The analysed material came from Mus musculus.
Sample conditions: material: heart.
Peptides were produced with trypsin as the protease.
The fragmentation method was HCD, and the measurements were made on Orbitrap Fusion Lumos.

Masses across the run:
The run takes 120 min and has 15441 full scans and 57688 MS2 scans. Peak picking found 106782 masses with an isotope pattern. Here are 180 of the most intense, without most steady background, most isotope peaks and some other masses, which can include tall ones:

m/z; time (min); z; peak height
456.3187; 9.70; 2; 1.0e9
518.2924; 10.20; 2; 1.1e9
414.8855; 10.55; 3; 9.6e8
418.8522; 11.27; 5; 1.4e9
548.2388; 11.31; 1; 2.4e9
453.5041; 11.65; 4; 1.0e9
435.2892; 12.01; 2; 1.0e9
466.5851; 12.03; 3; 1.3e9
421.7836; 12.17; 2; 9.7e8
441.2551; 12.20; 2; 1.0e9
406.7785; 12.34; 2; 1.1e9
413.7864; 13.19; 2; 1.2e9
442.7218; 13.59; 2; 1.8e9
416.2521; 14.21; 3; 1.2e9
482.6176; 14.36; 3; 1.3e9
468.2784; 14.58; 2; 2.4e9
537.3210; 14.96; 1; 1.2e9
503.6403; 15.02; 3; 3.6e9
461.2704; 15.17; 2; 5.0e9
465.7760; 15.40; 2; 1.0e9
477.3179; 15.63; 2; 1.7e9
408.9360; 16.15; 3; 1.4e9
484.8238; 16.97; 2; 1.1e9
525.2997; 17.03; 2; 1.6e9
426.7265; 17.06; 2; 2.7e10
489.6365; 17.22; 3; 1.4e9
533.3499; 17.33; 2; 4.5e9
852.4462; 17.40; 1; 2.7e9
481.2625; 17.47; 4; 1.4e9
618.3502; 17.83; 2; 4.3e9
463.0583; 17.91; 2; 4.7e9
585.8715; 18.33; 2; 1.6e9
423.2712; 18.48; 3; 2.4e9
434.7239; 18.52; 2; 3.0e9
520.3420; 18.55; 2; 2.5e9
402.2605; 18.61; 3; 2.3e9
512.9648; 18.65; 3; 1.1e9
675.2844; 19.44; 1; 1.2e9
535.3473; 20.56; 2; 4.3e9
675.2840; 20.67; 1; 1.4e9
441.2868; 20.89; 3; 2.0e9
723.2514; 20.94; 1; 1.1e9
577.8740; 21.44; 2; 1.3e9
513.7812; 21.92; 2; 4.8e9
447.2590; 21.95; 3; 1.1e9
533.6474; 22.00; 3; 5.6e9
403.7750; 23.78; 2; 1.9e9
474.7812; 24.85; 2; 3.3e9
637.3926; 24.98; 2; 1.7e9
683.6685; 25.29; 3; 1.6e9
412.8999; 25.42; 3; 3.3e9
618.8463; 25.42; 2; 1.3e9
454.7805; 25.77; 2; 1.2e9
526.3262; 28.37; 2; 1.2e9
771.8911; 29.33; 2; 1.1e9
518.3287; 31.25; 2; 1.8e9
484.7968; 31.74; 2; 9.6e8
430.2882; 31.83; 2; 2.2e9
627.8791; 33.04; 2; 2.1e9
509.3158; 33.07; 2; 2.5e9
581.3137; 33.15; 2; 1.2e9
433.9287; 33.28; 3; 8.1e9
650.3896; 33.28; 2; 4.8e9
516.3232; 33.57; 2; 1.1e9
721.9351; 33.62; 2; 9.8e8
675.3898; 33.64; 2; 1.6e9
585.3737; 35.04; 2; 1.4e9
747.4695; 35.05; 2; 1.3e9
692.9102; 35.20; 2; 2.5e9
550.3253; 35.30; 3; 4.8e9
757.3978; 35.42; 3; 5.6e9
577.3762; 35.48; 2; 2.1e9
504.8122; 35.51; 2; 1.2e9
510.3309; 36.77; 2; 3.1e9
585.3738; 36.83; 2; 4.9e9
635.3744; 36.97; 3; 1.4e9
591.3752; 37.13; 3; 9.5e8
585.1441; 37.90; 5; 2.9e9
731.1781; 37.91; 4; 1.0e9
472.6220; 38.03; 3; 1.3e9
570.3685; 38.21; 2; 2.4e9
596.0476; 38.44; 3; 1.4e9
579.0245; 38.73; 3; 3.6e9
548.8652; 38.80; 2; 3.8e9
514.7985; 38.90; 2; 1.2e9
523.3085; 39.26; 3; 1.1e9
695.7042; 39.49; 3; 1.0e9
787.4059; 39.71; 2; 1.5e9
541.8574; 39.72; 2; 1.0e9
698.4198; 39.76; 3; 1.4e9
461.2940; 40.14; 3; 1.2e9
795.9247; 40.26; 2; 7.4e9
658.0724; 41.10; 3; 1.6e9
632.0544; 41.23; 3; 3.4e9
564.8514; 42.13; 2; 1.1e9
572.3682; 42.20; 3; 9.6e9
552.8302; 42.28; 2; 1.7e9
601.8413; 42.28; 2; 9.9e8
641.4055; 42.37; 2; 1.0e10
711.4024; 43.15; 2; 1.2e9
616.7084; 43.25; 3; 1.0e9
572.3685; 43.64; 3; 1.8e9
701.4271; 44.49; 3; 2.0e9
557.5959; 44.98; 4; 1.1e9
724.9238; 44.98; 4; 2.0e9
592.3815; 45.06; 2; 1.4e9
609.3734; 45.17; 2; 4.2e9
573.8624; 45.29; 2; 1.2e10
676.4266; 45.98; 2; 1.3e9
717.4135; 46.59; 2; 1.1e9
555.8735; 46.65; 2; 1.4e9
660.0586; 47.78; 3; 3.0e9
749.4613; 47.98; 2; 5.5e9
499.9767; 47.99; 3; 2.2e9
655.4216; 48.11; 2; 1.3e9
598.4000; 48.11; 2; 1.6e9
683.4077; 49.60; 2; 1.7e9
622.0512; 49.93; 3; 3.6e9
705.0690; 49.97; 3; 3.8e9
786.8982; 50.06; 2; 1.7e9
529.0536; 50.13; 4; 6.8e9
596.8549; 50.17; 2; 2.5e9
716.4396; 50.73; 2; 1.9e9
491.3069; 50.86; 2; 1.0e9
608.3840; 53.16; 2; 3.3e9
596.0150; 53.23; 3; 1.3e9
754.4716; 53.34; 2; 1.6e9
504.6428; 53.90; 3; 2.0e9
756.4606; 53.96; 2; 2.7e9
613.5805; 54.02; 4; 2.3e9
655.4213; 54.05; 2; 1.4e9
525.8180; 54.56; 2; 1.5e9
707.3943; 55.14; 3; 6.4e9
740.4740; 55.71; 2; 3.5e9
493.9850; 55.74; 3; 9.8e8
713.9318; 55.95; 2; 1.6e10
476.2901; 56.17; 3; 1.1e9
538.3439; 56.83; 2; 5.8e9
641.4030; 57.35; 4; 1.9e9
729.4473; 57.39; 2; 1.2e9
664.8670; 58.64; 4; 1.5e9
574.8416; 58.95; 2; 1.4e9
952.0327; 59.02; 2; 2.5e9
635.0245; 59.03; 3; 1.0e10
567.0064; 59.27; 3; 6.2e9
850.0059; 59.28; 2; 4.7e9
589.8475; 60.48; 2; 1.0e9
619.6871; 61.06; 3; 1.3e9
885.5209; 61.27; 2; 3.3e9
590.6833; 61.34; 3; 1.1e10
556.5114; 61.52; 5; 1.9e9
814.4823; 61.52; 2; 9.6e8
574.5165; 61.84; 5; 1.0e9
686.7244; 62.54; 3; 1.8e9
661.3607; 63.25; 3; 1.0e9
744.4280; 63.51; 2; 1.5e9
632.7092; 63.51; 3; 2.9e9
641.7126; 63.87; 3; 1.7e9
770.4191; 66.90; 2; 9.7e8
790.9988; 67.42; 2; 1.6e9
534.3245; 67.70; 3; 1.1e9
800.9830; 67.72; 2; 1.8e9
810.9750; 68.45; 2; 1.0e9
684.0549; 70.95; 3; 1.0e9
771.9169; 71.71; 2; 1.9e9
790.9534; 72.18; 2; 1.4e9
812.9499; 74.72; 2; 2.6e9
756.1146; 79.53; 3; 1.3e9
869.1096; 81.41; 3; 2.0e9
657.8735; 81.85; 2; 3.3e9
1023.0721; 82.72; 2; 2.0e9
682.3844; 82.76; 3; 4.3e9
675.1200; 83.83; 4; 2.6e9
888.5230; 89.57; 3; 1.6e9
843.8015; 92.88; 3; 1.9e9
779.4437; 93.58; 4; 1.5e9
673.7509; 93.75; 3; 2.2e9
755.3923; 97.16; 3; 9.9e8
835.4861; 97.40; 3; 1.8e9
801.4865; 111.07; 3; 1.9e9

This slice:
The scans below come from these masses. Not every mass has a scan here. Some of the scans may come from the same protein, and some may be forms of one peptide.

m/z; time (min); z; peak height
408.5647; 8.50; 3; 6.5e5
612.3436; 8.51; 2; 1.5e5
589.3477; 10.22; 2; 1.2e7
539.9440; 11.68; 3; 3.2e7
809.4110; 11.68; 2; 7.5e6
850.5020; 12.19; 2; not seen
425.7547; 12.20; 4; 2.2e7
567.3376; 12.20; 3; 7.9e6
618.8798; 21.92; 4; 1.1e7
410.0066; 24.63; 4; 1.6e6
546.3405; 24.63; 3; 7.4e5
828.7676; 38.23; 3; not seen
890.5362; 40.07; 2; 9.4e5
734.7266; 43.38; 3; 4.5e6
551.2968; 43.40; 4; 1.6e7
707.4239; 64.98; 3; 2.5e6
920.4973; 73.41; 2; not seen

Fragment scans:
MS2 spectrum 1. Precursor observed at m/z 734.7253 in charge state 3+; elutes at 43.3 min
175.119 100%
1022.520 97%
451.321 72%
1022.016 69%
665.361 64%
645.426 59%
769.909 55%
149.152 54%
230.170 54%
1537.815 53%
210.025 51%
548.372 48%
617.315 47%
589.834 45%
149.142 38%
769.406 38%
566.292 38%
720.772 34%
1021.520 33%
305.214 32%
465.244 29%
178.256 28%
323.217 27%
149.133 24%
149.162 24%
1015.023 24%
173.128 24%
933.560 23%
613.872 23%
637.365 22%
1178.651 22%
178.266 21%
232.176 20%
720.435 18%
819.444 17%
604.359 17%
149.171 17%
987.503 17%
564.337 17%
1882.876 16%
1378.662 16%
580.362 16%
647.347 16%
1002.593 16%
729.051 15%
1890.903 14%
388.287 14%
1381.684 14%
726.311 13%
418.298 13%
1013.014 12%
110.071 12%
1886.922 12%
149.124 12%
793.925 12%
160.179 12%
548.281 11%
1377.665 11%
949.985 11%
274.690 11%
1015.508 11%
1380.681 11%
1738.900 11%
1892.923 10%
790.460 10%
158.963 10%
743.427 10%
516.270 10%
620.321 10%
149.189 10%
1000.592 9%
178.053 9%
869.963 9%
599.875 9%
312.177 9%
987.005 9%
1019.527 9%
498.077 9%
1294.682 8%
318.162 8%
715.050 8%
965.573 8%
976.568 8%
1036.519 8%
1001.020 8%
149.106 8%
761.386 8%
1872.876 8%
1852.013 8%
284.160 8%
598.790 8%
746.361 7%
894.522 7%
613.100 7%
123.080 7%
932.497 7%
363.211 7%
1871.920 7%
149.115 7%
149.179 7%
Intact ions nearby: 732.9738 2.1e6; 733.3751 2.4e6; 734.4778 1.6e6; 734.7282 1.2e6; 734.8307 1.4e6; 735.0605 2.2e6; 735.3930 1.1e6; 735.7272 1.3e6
Assigned peaks: 175.119 [y(1)], 312.177 [y(2)], 516.270 [y(4)], 617.315 [y(5)], 746.361 [y(6)], 1178.651 [y(7)], 589.834 [y(7)++], 647.347 [y(8)++], 1537.815 [y(10)], 769.406 [y(10)++], 465.244 [b(1)], 566.292 [b(2)], 665.361 [b(3)], 548.281 [b(2)-H2O], 637.365 [a(3)], 729.051 [precursor-NH3+++], 110.071 [immonium H], 305.214 [whole tag], 769.909 [y(10)++ M+1]
Putative peptide: [TMTpro]-C[Carbamidomethyl]TVPFDK[TMTpro]ETGFHR
Match confidence: 99%
Protein: SRA stem-loop-interacting RNA-binding protein, mitochondrial (Slirp, Q9D8T7)

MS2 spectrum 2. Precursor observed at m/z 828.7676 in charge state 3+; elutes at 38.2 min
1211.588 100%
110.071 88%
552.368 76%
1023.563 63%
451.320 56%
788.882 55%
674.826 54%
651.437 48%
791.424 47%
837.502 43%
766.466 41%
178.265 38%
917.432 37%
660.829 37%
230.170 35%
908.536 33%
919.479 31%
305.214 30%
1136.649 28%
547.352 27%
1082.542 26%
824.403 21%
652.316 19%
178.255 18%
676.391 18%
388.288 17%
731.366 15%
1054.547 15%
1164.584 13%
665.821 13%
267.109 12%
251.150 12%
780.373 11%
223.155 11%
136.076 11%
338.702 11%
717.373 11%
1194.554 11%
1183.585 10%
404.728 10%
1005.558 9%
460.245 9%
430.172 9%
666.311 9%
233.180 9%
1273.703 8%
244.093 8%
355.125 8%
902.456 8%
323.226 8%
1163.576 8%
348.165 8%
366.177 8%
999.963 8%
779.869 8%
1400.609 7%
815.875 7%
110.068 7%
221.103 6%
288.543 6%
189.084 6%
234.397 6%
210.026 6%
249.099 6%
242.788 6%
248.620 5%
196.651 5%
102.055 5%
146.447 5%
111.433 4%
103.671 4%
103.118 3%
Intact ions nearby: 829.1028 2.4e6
Assigned peaks: 451.320 [y(1)], 552.368 [y(2)], 651.437 [y(3)], 766.466 [y(4)], 837.502 [y(5)], 908.536 [y(6)], 1023.563 [y(7)], 1136.649 [y(8)], 1273.703 [y(9)], 547.352 [b(2)], 676.391 [b(3)], 338.702 [b(3)++], 791.424 [b(4)], 919.479 [b(5)], 460.245 [b(5)++], 1082.542 [b(6)], 1211.588 [b(7)], 674.826 [b(8)++], 731.366 [b(9)++], 788.882 [b(10)++], 824.403 [b(11)++], 917.432 [b(13)++], 1005.558 [y(7)-H2O], 902.456 [b(5)-NH3], 1194.554 [b(7)-NH3], 665.821 [b(8)-H2O++], 666.311 [b(8)-NH3++], 779.869 [b(10)-H2O++], 780.373 [b(10)-NH3++], 1054.547 [a(6)], 1183.585 [a(7)], 223.155 [HL-CO internal], 244.093 [DQ internal], 249.099 [EH-H2O internal], 251.150 [HL internal], 267.109 [EH internal], 366.177 [HLD internal], 430.172 [YEH internal], 102.055 [immonium E], 110.071 [immonium H], 136.076 [immonium Y], 305.214 [whole tag]
Putative peptide: NK[TMTpro]EDQYEHLDAADVTK[TMTpro]
Match confidence: 98%
Protein: Heat shock 70 kDa protein 4 (Hspa4, Q61316)

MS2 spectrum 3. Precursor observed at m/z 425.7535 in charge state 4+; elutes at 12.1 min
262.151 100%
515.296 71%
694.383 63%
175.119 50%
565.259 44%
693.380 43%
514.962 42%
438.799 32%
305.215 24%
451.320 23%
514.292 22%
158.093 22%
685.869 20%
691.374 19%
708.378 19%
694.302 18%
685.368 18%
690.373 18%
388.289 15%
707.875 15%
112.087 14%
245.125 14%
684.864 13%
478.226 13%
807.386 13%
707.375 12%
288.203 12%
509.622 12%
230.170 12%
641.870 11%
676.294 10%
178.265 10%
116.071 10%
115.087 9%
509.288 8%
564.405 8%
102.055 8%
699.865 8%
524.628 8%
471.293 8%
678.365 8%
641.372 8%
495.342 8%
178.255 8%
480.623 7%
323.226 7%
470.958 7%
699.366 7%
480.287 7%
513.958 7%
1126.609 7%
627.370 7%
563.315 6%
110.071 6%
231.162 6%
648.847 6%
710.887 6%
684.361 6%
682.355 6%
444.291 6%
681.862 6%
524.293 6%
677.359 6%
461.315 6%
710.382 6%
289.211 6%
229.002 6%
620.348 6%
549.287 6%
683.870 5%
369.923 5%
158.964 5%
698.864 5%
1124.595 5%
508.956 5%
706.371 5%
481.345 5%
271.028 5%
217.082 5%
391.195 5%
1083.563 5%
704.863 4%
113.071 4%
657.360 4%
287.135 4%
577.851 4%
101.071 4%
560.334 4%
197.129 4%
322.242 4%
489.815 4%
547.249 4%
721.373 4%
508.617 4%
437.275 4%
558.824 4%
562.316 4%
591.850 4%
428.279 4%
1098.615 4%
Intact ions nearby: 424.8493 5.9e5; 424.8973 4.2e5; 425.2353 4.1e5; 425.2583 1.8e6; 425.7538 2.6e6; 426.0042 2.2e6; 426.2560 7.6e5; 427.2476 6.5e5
Assigned peaks: 175.119 [y(1)], 262.151 [y(2)], 391.195 [y(3)], 478.226 [y(4)], 565.259 [y(5)], 694.302 [y(6)], 807.386 [y(7)], 620.348 [y(8)++], 461.315 [b(1)], 231.162 [b(1)++], 437.275 [b(6)+++], 480.287 [b(7)+++], 158.093 [y(1)-NH3], 245.125 [y(2)-NH3], 547.249 [y(5)-H2O], 676.294 [y(6)-H2O], 438.799 [b(2)-NH3++], 495.342 [b(3)-NH3++], 102.055 [immonium E], 112.087 [immonium R-NH3], 305.215 [whole tag], 480.623 [b(7)+++ M+1]
Putative peptide: [TMTpro]-RK[TMTpro]LESSESR
Match confidence: 99%
Protein: Prelamin-A/C (Lmna, P48678)

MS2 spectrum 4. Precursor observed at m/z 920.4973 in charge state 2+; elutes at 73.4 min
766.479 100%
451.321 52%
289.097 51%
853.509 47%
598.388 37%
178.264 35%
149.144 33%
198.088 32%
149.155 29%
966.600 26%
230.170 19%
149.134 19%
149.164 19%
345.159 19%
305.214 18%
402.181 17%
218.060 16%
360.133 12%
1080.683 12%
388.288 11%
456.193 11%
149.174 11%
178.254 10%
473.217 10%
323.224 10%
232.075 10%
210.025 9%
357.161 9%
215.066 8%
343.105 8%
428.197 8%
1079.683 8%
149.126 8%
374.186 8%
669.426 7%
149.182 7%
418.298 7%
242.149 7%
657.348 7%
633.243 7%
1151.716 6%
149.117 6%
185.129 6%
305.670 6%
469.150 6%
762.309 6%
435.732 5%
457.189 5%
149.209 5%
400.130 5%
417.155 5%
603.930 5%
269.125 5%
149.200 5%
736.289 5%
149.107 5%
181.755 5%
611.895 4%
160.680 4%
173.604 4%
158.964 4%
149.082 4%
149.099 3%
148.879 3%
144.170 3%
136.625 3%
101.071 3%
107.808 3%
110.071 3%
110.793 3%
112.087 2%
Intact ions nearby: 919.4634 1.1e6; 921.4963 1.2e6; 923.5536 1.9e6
Assigned peaks: 451.321 [y(1)], 598.388 [y(2)], 669.426 [y(3)], 766.479 [y(4)], 853.509 [y(5)], 966.600 [y(6)], 1079.683 [y(7)], 218.060 [b(2)], 289.097 [b(3)], 402.181 [b(4)], 374.186 [a(4)], 345.159 [C[Carbamidomethyl]AL internal], 360.133 [QC[Carbamidomethyl]A internal], 473.217 [C[Carbamidomethyl]ALQ internal], 101.071 [immonium Q], 305.214 [whole tag]
Putative peptide: GC[Carbamidomethyl]ALQC[Carbamidomethyl]AILSPAFK[TMTpro]
Match confidence: 99%
Protein: Heat shock 70 kDa protein 4 (Hspa4, Q61316) (or a close relative)

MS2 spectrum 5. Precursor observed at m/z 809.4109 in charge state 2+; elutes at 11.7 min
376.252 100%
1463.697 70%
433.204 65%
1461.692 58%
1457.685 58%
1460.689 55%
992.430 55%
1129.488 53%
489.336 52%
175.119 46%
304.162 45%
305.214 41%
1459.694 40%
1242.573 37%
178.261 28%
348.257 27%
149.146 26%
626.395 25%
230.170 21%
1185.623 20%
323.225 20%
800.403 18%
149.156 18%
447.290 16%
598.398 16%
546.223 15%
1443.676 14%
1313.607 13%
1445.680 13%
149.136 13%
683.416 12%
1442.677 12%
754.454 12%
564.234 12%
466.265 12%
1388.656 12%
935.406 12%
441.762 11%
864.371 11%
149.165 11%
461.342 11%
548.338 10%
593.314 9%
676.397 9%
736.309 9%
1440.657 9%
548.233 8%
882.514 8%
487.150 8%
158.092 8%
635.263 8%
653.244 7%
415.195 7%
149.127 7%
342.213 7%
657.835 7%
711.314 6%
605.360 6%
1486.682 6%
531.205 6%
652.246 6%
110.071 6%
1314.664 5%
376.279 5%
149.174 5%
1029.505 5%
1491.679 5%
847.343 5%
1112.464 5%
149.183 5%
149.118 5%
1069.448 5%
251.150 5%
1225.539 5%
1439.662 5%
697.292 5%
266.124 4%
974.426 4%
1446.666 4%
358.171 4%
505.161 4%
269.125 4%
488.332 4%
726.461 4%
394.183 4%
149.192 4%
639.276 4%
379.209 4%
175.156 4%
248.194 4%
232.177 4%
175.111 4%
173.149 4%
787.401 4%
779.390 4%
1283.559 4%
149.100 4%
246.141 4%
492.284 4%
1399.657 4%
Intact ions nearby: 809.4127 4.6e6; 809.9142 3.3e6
Assigned peaks: 175.119 [y(1)], 304.162 [y(2)], 433.204 [y(3)], 548.233 [y(4)], 635.263 [y(5)], 736.309 [y(6)], 864.371 [y(7)], 935.406 [y(8)], 992.430 [y(9)], 1129.488 [y(10)], 1242.573 [y(11)], 376.252 [b(1)], 489.336 [b(2)], 626.395 [b(3)], 683.416 [b(4)], 754.454 [b(5)], 882.514 [b(6)], 441.762 [b(6)++], 492.284 [b(7)++], 1185.623 [b(9)], 593.314 [b(9)++], 1314.664 [b(10)], 657.835 [b(10)++], 158.092 [y(1)-NH3], 415.195 [y(3)-H2O], 531.205 [y(4)-NH3], 847.343 [y(7)-NH3], 974.426 [y(9)-H2O], 1112.464 [y(10)-NH3], 1225.539 [y(11)-NH3], 348.257 [a(1)], 461.342 [a(2)], 598.398 [a(3)], 726.461 [a(5)], 800.403 [precursor-H2O++], 251.150 [LH internal], 266.124 [HGA internal], 358.171 [GAQT internal], 379.209 [LHGA internal], 394.183 [HGAQ internal], 110.071 [immonium H], 305.214 [whole tag]
Putative peptide: [TMTpro]-ALHGAQTSDEER
Match confidence: 99%
Protein: SRA stem-loop-interacting RNA-binding protein, mitochondrial (Slirp, Q9D8T7)

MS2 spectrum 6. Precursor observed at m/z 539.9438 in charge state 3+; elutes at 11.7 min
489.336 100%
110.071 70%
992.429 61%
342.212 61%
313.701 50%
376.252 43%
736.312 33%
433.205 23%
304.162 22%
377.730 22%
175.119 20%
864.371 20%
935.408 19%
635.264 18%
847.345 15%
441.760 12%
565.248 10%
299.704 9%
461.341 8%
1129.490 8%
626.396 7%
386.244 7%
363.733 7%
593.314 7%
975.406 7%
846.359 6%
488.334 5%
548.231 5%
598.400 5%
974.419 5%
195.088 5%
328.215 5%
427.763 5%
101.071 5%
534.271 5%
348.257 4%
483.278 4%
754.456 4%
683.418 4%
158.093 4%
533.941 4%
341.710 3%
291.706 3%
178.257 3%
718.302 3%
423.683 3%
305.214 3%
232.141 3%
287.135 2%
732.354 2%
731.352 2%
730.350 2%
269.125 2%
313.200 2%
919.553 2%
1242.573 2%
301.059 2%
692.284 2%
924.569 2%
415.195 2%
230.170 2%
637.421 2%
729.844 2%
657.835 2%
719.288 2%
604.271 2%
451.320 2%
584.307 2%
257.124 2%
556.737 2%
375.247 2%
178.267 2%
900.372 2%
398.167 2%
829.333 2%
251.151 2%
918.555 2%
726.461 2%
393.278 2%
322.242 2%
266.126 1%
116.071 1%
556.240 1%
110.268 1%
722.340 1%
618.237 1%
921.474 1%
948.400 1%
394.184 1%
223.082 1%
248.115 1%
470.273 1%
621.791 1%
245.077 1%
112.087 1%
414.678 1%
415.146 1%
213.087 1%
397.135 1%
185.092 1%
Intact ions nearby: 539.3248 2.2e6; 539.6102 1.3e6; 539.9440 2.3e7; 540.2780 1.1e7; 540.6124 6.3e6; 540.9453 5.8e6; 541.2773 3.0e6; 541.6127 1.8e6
The same neutral mass as scan 5, at another charge and at about the same time. Shared peaks include that scan's y(4), y(5), y(6), y(7), y(8), y(9), y(10) and y(11).
Assigned peaks: 175.119 [y(1)], 304.162 [y(2)], 433.205 [y(3)], 548.231 [y(4)], 635.264 [y(5)], 736.312 [y(6)], 864.371 [y(7)], 935.408 [y(8)], 992.429 [y(9)], 1129.490 [y(10)], 565.248 [y(10)++], 1242.573 [y(11)], 621.791 [y(11)++], 376.252 [b(1)], 489.336 [b(2)], 626.396 [b(3)], 313.701 [b(3)++], 683.418 [b(4)], 342.212 [b(4)++], 754.456 [b(5)], 377.730 [b(5)++], 441.760 [b(6)++], 593.314 [b(9)++], 657.835 [b(10)++], 158.093 [y(1)-NH3], 287.135 [y(2)-NH3], 415.195 [y(3)-H2O], 618.237 [y(5)-NH3], 718.302 [y(6)-H2O], 719.288 [y(6)-NH3], 846.359 [y(7)-H2O], 847.345 [y(7)-NH3], 423.683 [y(7)-H2O++], 974.419 [y(9)-H2O], 975.406 [y(9)-NH3], 556.240 [y(10)-H2O++], 556.737 [y(10)-NH3++], 483.278 [b(7)-H2O++], 584.307 [b(9)-H2O++], 348.257 [a(1)], 461.341 [a(2)], 598.400 [a(3)], 726.461 [a(5)], 533.941 [precursor-H2O+++], 534.271 [precursor-NH3+++], 195.088 [HG internal], 245.077 [DE internal], 251.151 [LH internal], 257.124 [GAQ internal], 266.126 [HGA internal], 394.184 [HGAQ internal], 101.071 [immonium Q], 110.071 [immonium H], 112.087 [immonium R-NH3], 305.214 [whole tag]
Putative peptide: [TMTpro]-ALHGAQTSDEER
Match confidence: 99%
Protein: SRA stem-loop-interacting RNA-binding protein, mitochondrial (Slirp, Q9D8T7)

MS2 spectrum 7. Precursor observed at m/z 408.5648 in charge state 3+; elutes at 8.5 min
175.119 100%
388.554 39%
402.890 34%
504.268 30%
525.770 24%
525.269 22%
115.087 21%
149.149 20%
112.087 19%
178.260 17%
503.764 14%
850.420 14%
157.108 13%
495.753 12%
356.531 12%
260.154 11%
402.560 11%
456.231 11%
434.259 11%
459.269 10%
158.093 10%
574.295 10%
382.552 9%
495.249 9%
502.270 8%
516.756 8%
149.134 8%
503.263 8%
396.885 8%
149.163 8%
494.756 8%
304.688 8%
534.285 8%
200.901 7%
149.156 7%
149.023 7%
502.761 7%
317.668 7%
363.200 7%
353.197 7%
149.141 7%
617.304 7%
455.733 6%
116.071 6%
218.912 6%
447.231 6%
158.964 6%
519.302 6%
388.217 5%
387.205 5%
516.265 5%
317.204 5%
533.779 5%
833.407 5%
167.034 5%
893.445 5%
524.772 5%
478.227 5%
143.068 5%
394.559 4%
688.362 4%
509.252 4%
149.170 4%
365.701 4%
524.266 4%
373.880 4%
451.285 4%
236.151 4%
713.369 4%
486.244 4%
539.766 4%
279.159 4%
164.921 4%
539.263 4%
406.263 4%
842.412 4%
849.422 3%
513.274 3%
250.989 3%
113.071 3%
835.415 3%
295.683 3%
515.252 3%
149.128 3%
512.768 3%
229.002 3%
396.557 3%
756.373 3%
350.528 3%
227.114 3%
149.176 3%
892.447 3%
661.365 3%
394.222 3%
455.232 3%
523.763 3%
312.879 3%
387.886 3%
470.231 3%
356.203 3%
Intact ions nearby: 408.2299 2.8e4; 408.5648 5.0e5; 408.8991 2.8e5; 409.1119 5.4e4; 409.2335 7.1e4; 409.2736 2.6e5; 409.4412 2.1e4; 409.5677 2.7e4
Assigned peaks: 175.119 [y(1)], 519.302 [y(4)], 260.154 [y(4)++], 317.668 [y(5)++], 434.259 [b(1)], 295.683 [b(2)++], 353.197 [b(3)++], 157.108 [y(1)-H2O], 158.093 [y(1)-NH3], 502.270 [y(4)-NH3], 617.304 [y(5)-NH3], 387.205 [y(6)-NH3++], 688.362 [b(3)-NH3], 406.263 [a(1)], 402.560 [precursor-H2O+++], 402.890 [precursor-NH3+++], 112.087 [immonium R-NH3]
Putative peptide: [TMTpro]-ERDTSRR
Match confidence: 95%
Protein: Prelamin-A/C (Lmna, P48678)

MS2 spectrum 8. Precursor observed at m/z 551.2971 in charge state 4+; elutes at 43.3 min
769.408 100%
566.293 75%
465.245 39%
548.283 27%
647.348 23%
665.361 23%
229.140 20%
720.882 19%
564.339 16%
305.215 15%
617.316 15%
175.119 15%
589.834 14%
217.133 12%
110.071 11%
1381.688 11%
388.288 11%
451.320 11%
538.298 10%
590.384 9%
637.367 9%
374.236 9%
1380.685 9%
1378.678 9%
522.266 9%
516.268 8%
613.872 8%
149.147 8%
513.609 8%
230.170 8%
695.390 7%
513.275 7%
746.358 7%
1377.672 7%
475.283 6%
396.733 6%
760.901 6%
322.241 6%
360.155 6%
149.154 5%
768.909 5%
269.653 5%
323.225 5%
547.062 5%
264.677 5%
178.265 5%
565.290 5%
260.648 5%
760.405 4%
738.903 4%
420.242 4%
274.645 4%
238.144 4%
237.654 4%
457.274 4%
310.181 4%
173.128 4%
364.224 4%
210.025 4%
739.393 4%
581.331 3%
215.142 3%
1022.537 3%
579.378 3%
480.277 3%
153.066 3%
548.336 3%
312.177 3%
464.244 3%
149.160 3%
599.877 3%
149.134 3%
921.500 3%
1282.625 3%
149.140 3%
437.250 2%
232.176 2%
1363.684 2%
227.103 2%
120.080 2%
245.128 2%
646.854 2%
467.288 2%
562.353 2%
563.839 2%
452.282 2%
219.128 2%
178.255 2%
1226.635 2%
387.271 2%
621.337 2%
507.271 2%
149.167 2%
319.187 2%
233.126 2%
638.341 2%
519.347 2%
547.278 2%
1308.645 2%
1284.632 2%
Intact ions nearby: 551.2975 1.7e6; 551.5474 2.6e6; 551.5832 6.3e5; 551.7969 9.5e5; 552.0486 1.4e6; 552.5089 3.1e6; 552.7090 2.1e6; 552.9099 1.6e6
The same neutral mass as scan 1, in a different charge state and at about the same time. Recurring here: that scan's y(1), y(2), y(4), y(5), y(6), y(7)++, y(8)++ and y(10)++.
Assigned peaks: 175.119 [y(1)], 312.177 [y(2)], 516.268 [y(4)], 617.316 [y(5)], 746.358 [y(6)], 589.834 [y(7)++], 647.348 [y(8)++], 720.882 [y(9)++], 769.408 [y(10)++], 513.275 [y(10)+++], 465.245 [b(1)], 566.293 [b(2)], 665.361 [b(3)], 638.341 [y(8)-H2O++], 760.405 [y(10)-H2O++], 760.901 [y(10)-NH3++], 548.283 [b(2)-H2O], 437.250 [a(1)], 538.298 [a(2)], 637.367 [a(3)], 217.133 [PF-CO internal], 245.128 [PF internal], 360.155 [PFD internal], 548.336 [DK[TMTpro] internal], 562.353 [K[TMTpro]E internal], 921.500 [PFDK[TMTpro]E internal], 110.071 [immonium H], 120.080 [immonium F], 305.215 [whole tag], 513.609 [y(10)+++ M+1]
Putative peptide: [TMTpro]-C[Carbamidomethyl]TVPFDK[TMTpro]ETGFHR
Match confidence: 99%
Protein: SRA stem-loop-interacting RNA-binding protein, mitochondrial (Slirp, Q9D8T7)

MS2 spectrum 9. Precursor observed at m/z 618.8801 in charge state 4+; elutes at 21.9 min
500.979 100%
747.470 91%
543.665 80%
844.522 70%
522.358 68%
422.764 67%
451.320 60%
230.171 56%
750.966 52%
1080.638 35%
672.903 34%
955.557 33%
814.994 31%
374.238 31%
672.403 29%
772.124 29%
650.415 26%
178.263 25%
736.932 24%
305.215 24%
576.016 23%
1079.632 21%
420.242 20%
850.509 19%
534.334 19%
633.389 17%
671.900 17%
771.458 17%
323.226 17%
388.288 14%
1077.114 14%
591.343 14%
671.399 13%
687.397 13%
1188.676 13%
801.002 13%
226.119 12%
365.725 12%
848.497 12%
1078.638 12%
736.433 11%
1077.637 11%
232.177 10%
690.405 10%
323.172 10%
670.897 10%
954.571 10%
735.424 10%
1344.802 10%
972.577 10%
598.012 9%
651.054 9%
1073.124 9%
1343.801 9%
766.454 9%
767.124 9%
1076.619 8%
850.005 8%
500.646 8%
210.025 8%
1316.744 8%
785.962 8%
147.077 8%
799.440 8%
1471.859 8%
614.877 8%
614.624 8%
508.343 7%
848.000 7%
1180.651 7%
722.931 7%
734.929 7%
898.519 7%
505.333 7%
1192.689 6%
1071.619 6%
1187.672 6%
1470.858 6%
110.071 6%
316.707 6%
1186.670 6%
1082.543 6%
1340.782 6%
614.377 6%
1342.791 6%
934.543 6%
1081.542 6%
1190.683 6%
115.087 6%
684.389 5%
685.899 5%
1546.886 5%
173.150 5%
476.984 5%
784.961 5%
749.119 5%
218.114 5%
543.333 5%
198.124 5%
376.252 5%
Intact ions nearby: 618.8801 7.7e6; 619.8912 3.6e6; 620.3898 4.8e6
Assigned peaks: 451.320 [y(1)], 522.358 [y(2)], 650.415 [y(3)], 747.470 [y(4)], 374.238 [y(4)++], 844.522 [y(5)], 422.764 [y(5)++], 972.577 [y(6)], 420.242 [b(1)], 750.966 [b(5)++], 500.979 [b(5)+++], 814.994 [b(6)++], 543.665 [b(6)+++], 576.016 [b(7)+++], 651.054 [b(9)+++], 505.333 [y(2)-NH3], 633.389 [y(3)-NH3], 365.725 [y(4)-NH3++], 955.557 [y(6)-NH3], 614.377 [precursor-H2O++++], 614.624 [precursor-NH3++++], 198.124 [QP-CO internal], 226.119 [QP internal], 323.172 [QPP internal], 305.215 [whole tag], 614.877 [precursor-NH3++++ M+1]
Putative peptide: [TMTpro]-DK[TMTpro]K[TMTpro]TDQPPQAK[TMTpro]
Match confidence: 99%
Protein: Heat shock 70 kDa protein 4 (Hspa4, Q61316)

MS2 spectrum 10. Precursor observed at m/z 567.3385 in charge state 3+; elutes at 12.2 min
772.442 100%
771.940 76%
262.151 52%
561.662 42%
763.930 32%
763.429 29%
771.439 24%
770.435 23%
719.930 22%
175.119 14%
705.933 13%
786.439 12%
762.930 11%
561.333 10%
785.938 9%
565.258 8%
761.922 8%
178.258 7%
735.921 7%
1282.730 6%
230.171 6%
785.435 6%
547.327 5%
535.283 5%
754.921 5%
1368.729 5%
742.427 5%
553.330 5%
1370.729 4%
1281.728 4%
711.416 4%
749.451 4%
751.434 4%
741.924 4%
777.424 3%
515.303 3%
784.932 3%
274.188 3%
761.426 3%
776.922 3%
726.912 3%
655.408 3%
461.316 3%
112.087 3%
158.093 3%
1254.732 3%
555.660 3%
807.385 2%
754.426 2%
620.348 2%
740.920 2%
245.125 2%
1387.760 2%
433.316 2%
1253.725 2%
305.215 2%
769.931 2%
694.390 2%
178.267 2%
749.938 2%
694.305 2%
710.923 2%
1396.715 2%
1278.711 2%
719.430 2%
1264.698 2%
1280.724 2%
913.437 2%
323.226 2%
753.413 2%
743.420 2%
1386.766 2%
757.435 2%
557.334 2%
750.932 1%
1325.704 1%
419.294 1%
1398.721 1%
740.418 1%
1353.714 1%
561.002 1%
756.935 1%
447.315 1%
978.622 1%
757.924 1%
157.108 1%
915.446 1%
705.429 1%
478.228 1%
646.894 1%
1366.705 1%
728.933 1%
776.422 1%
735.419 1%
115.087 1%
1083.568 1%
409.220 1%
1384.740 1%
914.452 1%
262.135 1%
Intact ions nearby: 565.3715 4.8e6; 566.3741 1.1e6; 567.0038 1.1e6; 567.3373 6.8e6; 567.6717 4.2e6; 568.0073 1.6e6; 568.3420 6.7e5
The same neutral mass as scan 3, at another charge and at about the same time. Shared peaks include that scan's b(1), y(1), y(2), y(4), y(5), y(6), y(7) and y(8)++.
Assigned peaks: 175.119 [y(1)], 262.151 [y(2)], 478.228 [y(4)], 565.258 [y(5)], 694.305 [y(6)], 807.385 [y(7)], 620.348 [y(8)++], 461.316 [b(1)], 447.315 [b(2)++], 655.408 [b(6)++], 719.930 [b(7)++], 157.108 [y(1)-H2O], 158.093 [y(1)-NH3], 245.125 [y(2)-NH3], 646.894 [b(6)-NH3++], 710.923 [b(7)-H2O++], 711.416 [b(7)-NH3++], 561.333 [precursor-H2O+++], 561.662 [precursor-NH3+++], 112.087 [immonium R-NH3], 305.215 [whole tag]
Putative peptide: [TMTpro]-RK[TMTpro]LESSESR
Match confidence: 99%
Protein: Prelamin-A/C (Lmna, P48678)

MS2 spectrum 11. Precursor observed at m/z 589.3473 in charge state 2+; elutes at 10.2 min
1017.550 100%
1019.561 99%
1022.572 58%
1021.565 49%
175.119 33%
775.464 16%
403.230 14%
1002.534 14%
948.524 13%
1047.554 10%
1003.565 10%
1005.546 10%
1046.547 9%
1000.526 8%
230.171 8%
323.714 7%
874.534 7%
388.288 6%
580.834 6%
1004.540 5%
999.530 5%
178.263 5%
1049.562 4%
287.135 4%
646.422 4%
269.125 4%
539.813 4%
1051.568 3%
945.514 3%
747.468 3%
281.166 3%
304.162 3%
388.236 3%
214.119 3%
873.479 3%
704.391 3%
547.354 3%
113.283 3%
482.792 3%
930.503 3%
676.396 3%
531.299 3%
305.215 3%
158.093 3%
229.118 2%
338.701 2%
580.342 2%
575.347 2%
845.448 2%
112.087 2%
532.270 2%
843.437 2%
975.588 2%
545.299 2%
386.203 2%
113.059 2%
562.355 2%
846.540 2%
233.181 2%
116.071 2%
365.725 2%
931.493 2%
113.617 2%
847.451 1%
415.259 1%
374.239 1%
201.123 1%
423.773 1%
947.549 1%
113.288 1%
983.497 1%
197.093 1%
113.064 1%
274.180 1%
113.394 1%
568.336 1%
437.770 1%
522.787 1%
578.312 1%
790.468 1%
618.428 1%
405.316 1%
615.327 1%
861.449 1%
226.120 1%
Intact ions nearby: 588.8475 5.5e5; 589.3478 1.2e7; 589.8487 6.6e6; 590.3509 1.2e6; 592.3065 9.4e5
Assigned peaks: 175.119 [y(1)], 304.162 [y(2)], 403.230 [y(3)], 532.270 [y(4)], 482.792 [y(5)++], 539.813 [y(6)++], 214.119 [b(2)], 646.422 [b(3)], 775.464 [b(4)], 388.236 [b(4)++], 874.534 [b(5)], 437.770 [b(5)++], 158.093 [y(1)-NH3], 287.135 [y(2)-NH3], 386.203 [y(3)-NH3], 947.549 [y(5)-NH3], 531.299 [y(6)-NH3++], 197.093 [b(2)-NH3], 618.428 [a(3)], 747.468 [a(4)], 846.540 [a(5)], 580.342 [precursor-H2O++], 580.834 [precursor-NH3++], 676.396 [NK[TMTpro]E internal], 790.468 [K[TMTpro]EVE internal], 112.087 [immonium R-NH3], 305.215 [whole tag]
Putative peptide: VNK[TMTpro]EVER
Match confidence: 99%
Protein: Glutamine amidotransferase-like class 1 domain-containing protein 3, mitochondrial (Gatd3, Q9D172)

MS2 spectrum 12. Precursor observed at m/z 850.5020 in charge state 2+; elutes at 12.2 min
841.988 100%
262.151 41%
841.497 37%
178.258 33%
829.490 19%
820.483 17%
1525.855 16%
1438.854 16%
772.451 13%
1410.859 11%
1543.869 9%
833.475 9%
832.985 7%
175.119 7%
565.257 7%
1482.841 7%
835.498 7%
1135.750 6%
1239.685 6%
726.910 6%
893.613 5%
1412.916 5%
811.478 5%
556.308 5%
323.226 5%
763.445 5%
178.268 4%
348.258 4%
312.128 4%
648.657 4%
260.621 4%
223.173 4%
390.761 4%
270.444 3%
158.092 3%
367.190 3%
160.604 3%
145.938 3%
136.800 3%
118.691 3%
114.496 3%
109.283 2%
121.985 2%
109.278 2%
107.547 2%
Same neutral mass as scan 10, in a different charge state and at about the same time. Recurring here: that scan's y(1), y(2) and y(5).
Assigned peaks: 175.119 [y(1)], 262.151 [y(2)], 565.257 [y(5)], 1239.685 [y(8)], 893.613 [b(2)], 1135.750 [b(4)], 1438.854 [b(7)], 763.445 [b(8)++], 158.092 [y(1)-NH3], 1410.859 [a(7)], 841.497 [precursor-H2O++], 841.988 [precursor-NH3++]
Putative peptide: [TMTpro]-RK[TMTpro]LESSESR
Match confidence: 99%
Protein: Prelamin-A/C (Lmna, P48678)

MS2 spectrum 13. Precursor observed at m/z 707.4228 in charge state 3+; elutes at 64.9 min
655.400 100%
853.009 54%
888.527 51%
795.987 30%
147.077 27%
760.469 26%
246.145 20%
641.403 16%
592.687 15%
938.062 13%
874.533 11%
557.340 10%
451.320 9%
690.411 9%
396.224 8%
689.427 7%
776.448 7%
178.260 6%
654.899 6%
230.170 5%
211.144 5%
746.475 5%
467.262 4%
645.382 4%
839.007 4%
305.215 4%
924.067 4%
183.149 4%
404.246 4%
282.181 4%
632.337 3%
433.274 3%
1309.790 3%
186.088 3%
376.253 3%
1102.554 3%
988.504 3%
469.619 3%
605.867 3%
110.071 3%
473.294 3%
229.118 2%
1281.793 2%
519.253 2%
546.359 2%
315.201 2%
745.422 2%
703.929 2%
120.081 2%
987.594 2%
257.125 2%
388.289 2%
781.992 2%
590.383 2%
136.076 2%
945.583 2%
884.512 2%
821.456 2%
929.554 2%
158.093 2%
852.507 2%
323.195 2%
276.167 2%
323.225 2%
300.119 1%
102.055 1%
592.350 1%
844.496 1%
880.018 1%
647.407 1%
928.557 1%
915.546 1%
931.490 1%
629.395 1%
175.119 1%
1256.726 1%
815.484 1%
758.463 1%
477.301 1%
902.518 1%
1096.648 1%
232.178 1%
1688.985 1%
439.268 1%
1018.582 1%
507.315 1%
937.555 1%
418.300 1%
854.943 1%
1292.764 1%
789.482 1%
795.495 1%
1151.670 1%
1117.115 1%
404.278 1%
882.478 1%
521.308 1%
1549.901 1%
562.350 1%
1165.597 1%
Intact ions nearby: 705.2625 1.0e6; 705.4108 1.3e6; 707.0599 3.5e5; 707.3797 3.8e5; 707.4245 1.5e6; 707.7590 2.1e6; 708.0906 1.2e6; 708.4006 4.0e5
Assigned peaks: 147.077 [y(1)], 246.145 [y(2)], 376.253 [b(1)], 477.301 [b(2)], 590.383 [b(3)], 789.482 [b(5)], 945.583 [b(6)], 473.294 [b(6)++], 557.340 [b(8)++], 605.867 [b(9)++], 1309.790 [b(10)], 655.400 [b(10)++], 703.929 [b(11)++], 760.469 [b(12)++], 795.987 [b(13)++], 853.009 [b(14)++], 888.527 [b(15)++], 938.062 [b(16)++], 987.594 [b(17)++], 229.118 [y(2)-NH3], 928.557 [b(6)-NH3], 1096.648 [b(8)-NH3], 1292.764 [b(10)-NH3], 844.496 [b(14)-NH3++], 880.018 [b(15)-NH3++], 929.554 [b(16)-NH3++], 1281.793 [a(10)], 158.093 [AN-CO internal], 183.149 [PL-CO internal], 186.088 [AN internal], 211.144 [PL internal], 257.125 [ANA internal], 282.181 [PLA internal], 396.224 [PLAN internal], 467.262 [PLANA internal], 592.350 [PVPLAN internal], 305.215 [whole tag]
Putative peptide: [TMTpro]-ATLAQRPAPVPLANAVVQ
Match confidence: 99%
Protein: MYG1 exonuclease (Myg1, Q9JK81)

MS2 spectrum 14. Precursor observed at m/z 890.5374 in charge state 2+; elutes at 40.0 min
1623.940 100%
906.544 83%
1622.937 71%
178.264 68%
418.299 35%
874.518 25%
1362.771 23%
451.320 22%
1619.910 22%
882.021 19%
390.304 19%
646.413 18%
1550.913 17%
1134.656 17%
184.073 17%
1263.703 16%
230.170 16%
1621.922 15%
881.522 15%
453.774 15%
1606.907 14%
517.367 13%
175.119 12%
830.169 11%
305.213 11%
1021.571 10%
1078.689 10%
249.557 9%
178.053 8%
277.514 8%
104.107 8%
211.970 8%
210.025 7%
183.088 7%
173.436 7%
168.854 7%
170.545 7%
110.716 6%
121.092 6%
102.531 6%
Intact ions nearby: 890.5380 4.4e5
Assigned peaks: 175.119 [y(1)], 906.544 [y(5)], 453.774 [y(5)++], 1021.571 [y(6)], 1134.656 [y(7)], 1263.703 [y(8)], 1362.771 [y(9)], 418.299 [b(1)], 517.367 [b(2)], 646.413 [b(3)], 874.518 [b(5)], 390.304 [a(1)], 881.522 [precursor-H2O++], 882.021 [precursor-NH3++], 305.213 [whole tag]
Putative peptide: [TMTpro]-LVEIDNGK[TMTpro]QR
Match confidence: 85%
Protein: Prelamin-A/C (Lmna, P48678)

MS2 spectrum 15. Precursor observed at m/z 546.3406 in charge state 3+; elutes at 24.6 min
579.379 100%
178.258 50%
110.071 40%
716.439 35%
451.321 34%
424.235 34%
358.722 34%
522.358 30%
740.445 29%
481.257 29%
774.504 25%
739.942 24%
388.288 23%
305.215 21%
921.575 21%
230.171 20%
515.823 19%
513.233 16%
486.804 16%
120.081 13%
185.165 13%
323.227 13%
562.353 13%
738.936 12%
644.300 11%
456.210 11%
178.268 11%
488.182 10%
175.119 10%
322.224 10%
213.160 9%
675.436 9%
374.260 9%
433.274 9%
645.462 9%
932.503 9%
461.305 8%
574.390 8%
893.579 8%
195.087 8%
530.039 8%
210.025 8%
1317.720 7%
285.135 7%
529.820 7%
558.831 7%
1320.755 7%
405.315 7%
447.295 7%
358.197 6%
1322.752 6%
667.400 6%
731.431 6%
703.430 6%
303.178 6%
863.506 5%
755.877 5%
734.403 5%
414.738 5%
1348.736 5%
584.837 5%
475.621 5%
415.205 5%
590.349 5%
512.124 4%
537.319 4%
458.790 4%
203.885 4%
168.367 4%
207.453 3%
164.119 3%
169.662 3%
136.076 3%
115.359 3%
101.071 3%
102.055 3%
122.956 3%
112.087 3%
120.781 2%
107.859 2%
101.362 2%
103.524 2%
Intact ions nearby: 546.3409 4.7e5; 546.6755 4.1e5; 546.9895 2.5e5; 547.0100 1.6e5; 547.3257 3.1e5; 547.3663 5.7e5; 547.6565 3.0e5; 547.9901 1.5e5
Assigned peaks: 451.321 [y(1)], 522.358 [y(2)], 579.379 [y(3)], 716.439 [y(4)], 358.722 [y(4)++], 863.506 [y(5)], 475.621 [y(7)+++], 213.160 [b(2)], 645.462 [b(3)], 774.504 [b(4)], 921.575 [b(5)], 529.820 [b(6)++], 562.353 [y(3)-NH3], 185.165 [a(2)], 893.579 [a(5)], 675.436 [LK[TMTpro]E internal], 102.055 [immonium E], 110.071 [immonium H], 120.081 [immonium F], 305.215 [whole tag]
Putative peptide: VLK[TMTpro]EFHGAK[TMTpro]
Match confidence: 99%
Protein: Glutamine amidotransferase-like class 1 domain-containing protein 3, mitochondrial (Gatd3, Q9D172)

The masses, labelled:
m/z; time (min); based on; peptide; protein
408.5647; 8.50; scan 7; [TMTpro]-ERDTSRR; Lmna
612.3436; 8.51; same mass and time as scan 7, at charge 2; [TMTpro]-ERDTSRR; Lmna
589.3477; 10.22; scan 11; VNK[TMTpro]EVER; Gatd3
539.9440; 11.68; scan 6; [TMTpro]-ALHGAQTSDEER; Slirp
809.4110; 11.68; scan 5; [TMTpro]-ALHGAQTSDEER; Slirp
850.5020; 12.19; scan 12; [TMTpro]-RK[TMTpro]LESSESR; Lmna
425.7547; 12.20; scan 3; [TMTpro]-RK[TMTpro]LESSESR; Lmna
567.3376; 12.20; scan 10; [TMTpro]-RK[TMTpro]LESSESR; Lmna
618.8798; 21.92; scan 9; [TMTpro]-DK[TMTpro]K[TMTpro]TDQPPQAK[TMTpro]; Hspa4
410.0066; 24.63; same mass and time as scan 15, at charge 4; VLK[TMTpro]EFHGAK[TMTpro]; Gatd3
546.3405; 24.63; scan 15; VLK[TMTpro]EFHGAK[TMTpro]; Gatd3
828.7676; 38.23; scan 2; NK[TMTpro]EDQYEHLDAADVTK[TMTpro]; Hspa4
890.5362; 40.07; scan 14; [TMTpro]-LVEIDNGK[TMTpro]QR; Lmna
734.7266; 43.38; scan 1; [TMTpro]-C[Carbamidomethyl]TVPFDK[TMTpro]ETGFHR; Slirp
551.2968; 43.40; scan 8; [TMTpro]-C[Carbamidomethyl]TVPFDK[TMTpro]ETGFHR; Slirp
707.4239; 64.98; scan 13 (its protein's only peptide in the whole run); [TMTpro]-ATLAQRPAPVPLANAVVQ; Myg1 (rests on one peptide)
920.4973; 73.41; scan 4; GC[Carbamidomethyl]ALQC[Carbamidomethyl]AILSPAFK[TMTpro]; Hspa4 (or a close relative)

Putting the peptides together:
- Scans 1, 5, 6 and 8: 2 peptides of SRA stem-loop-interacting RNA-binding protein, mitochondrial (Slirp, Q9D8T7). These scans cover residues 48-60 and 98-109 of its 112 residues.
- Scans 2, 4 and 9: 3 peptides of Heat shock 70 kDa protein 4 (Hspa4, Q61316). These scans cover residues 375-388, 560-570 and 719-734 of its 841 residues. 1 of the peptides could also come from a close relative.
- Scans 3, 7, 10, 12 and 14: 3 peptides of Prelamin-A/C (Lmna, P48678). These scans cover residues 226-235, 330-336 and 419-427 of its 665 residues.
- Scans 11 and 15: 2 peptides of Glutamine amidotransferase-like class 1 domain-containing protein 3, mitochondrial (Gatd3, Q9D172). These scans cover residues 153-168 of its 266 residues.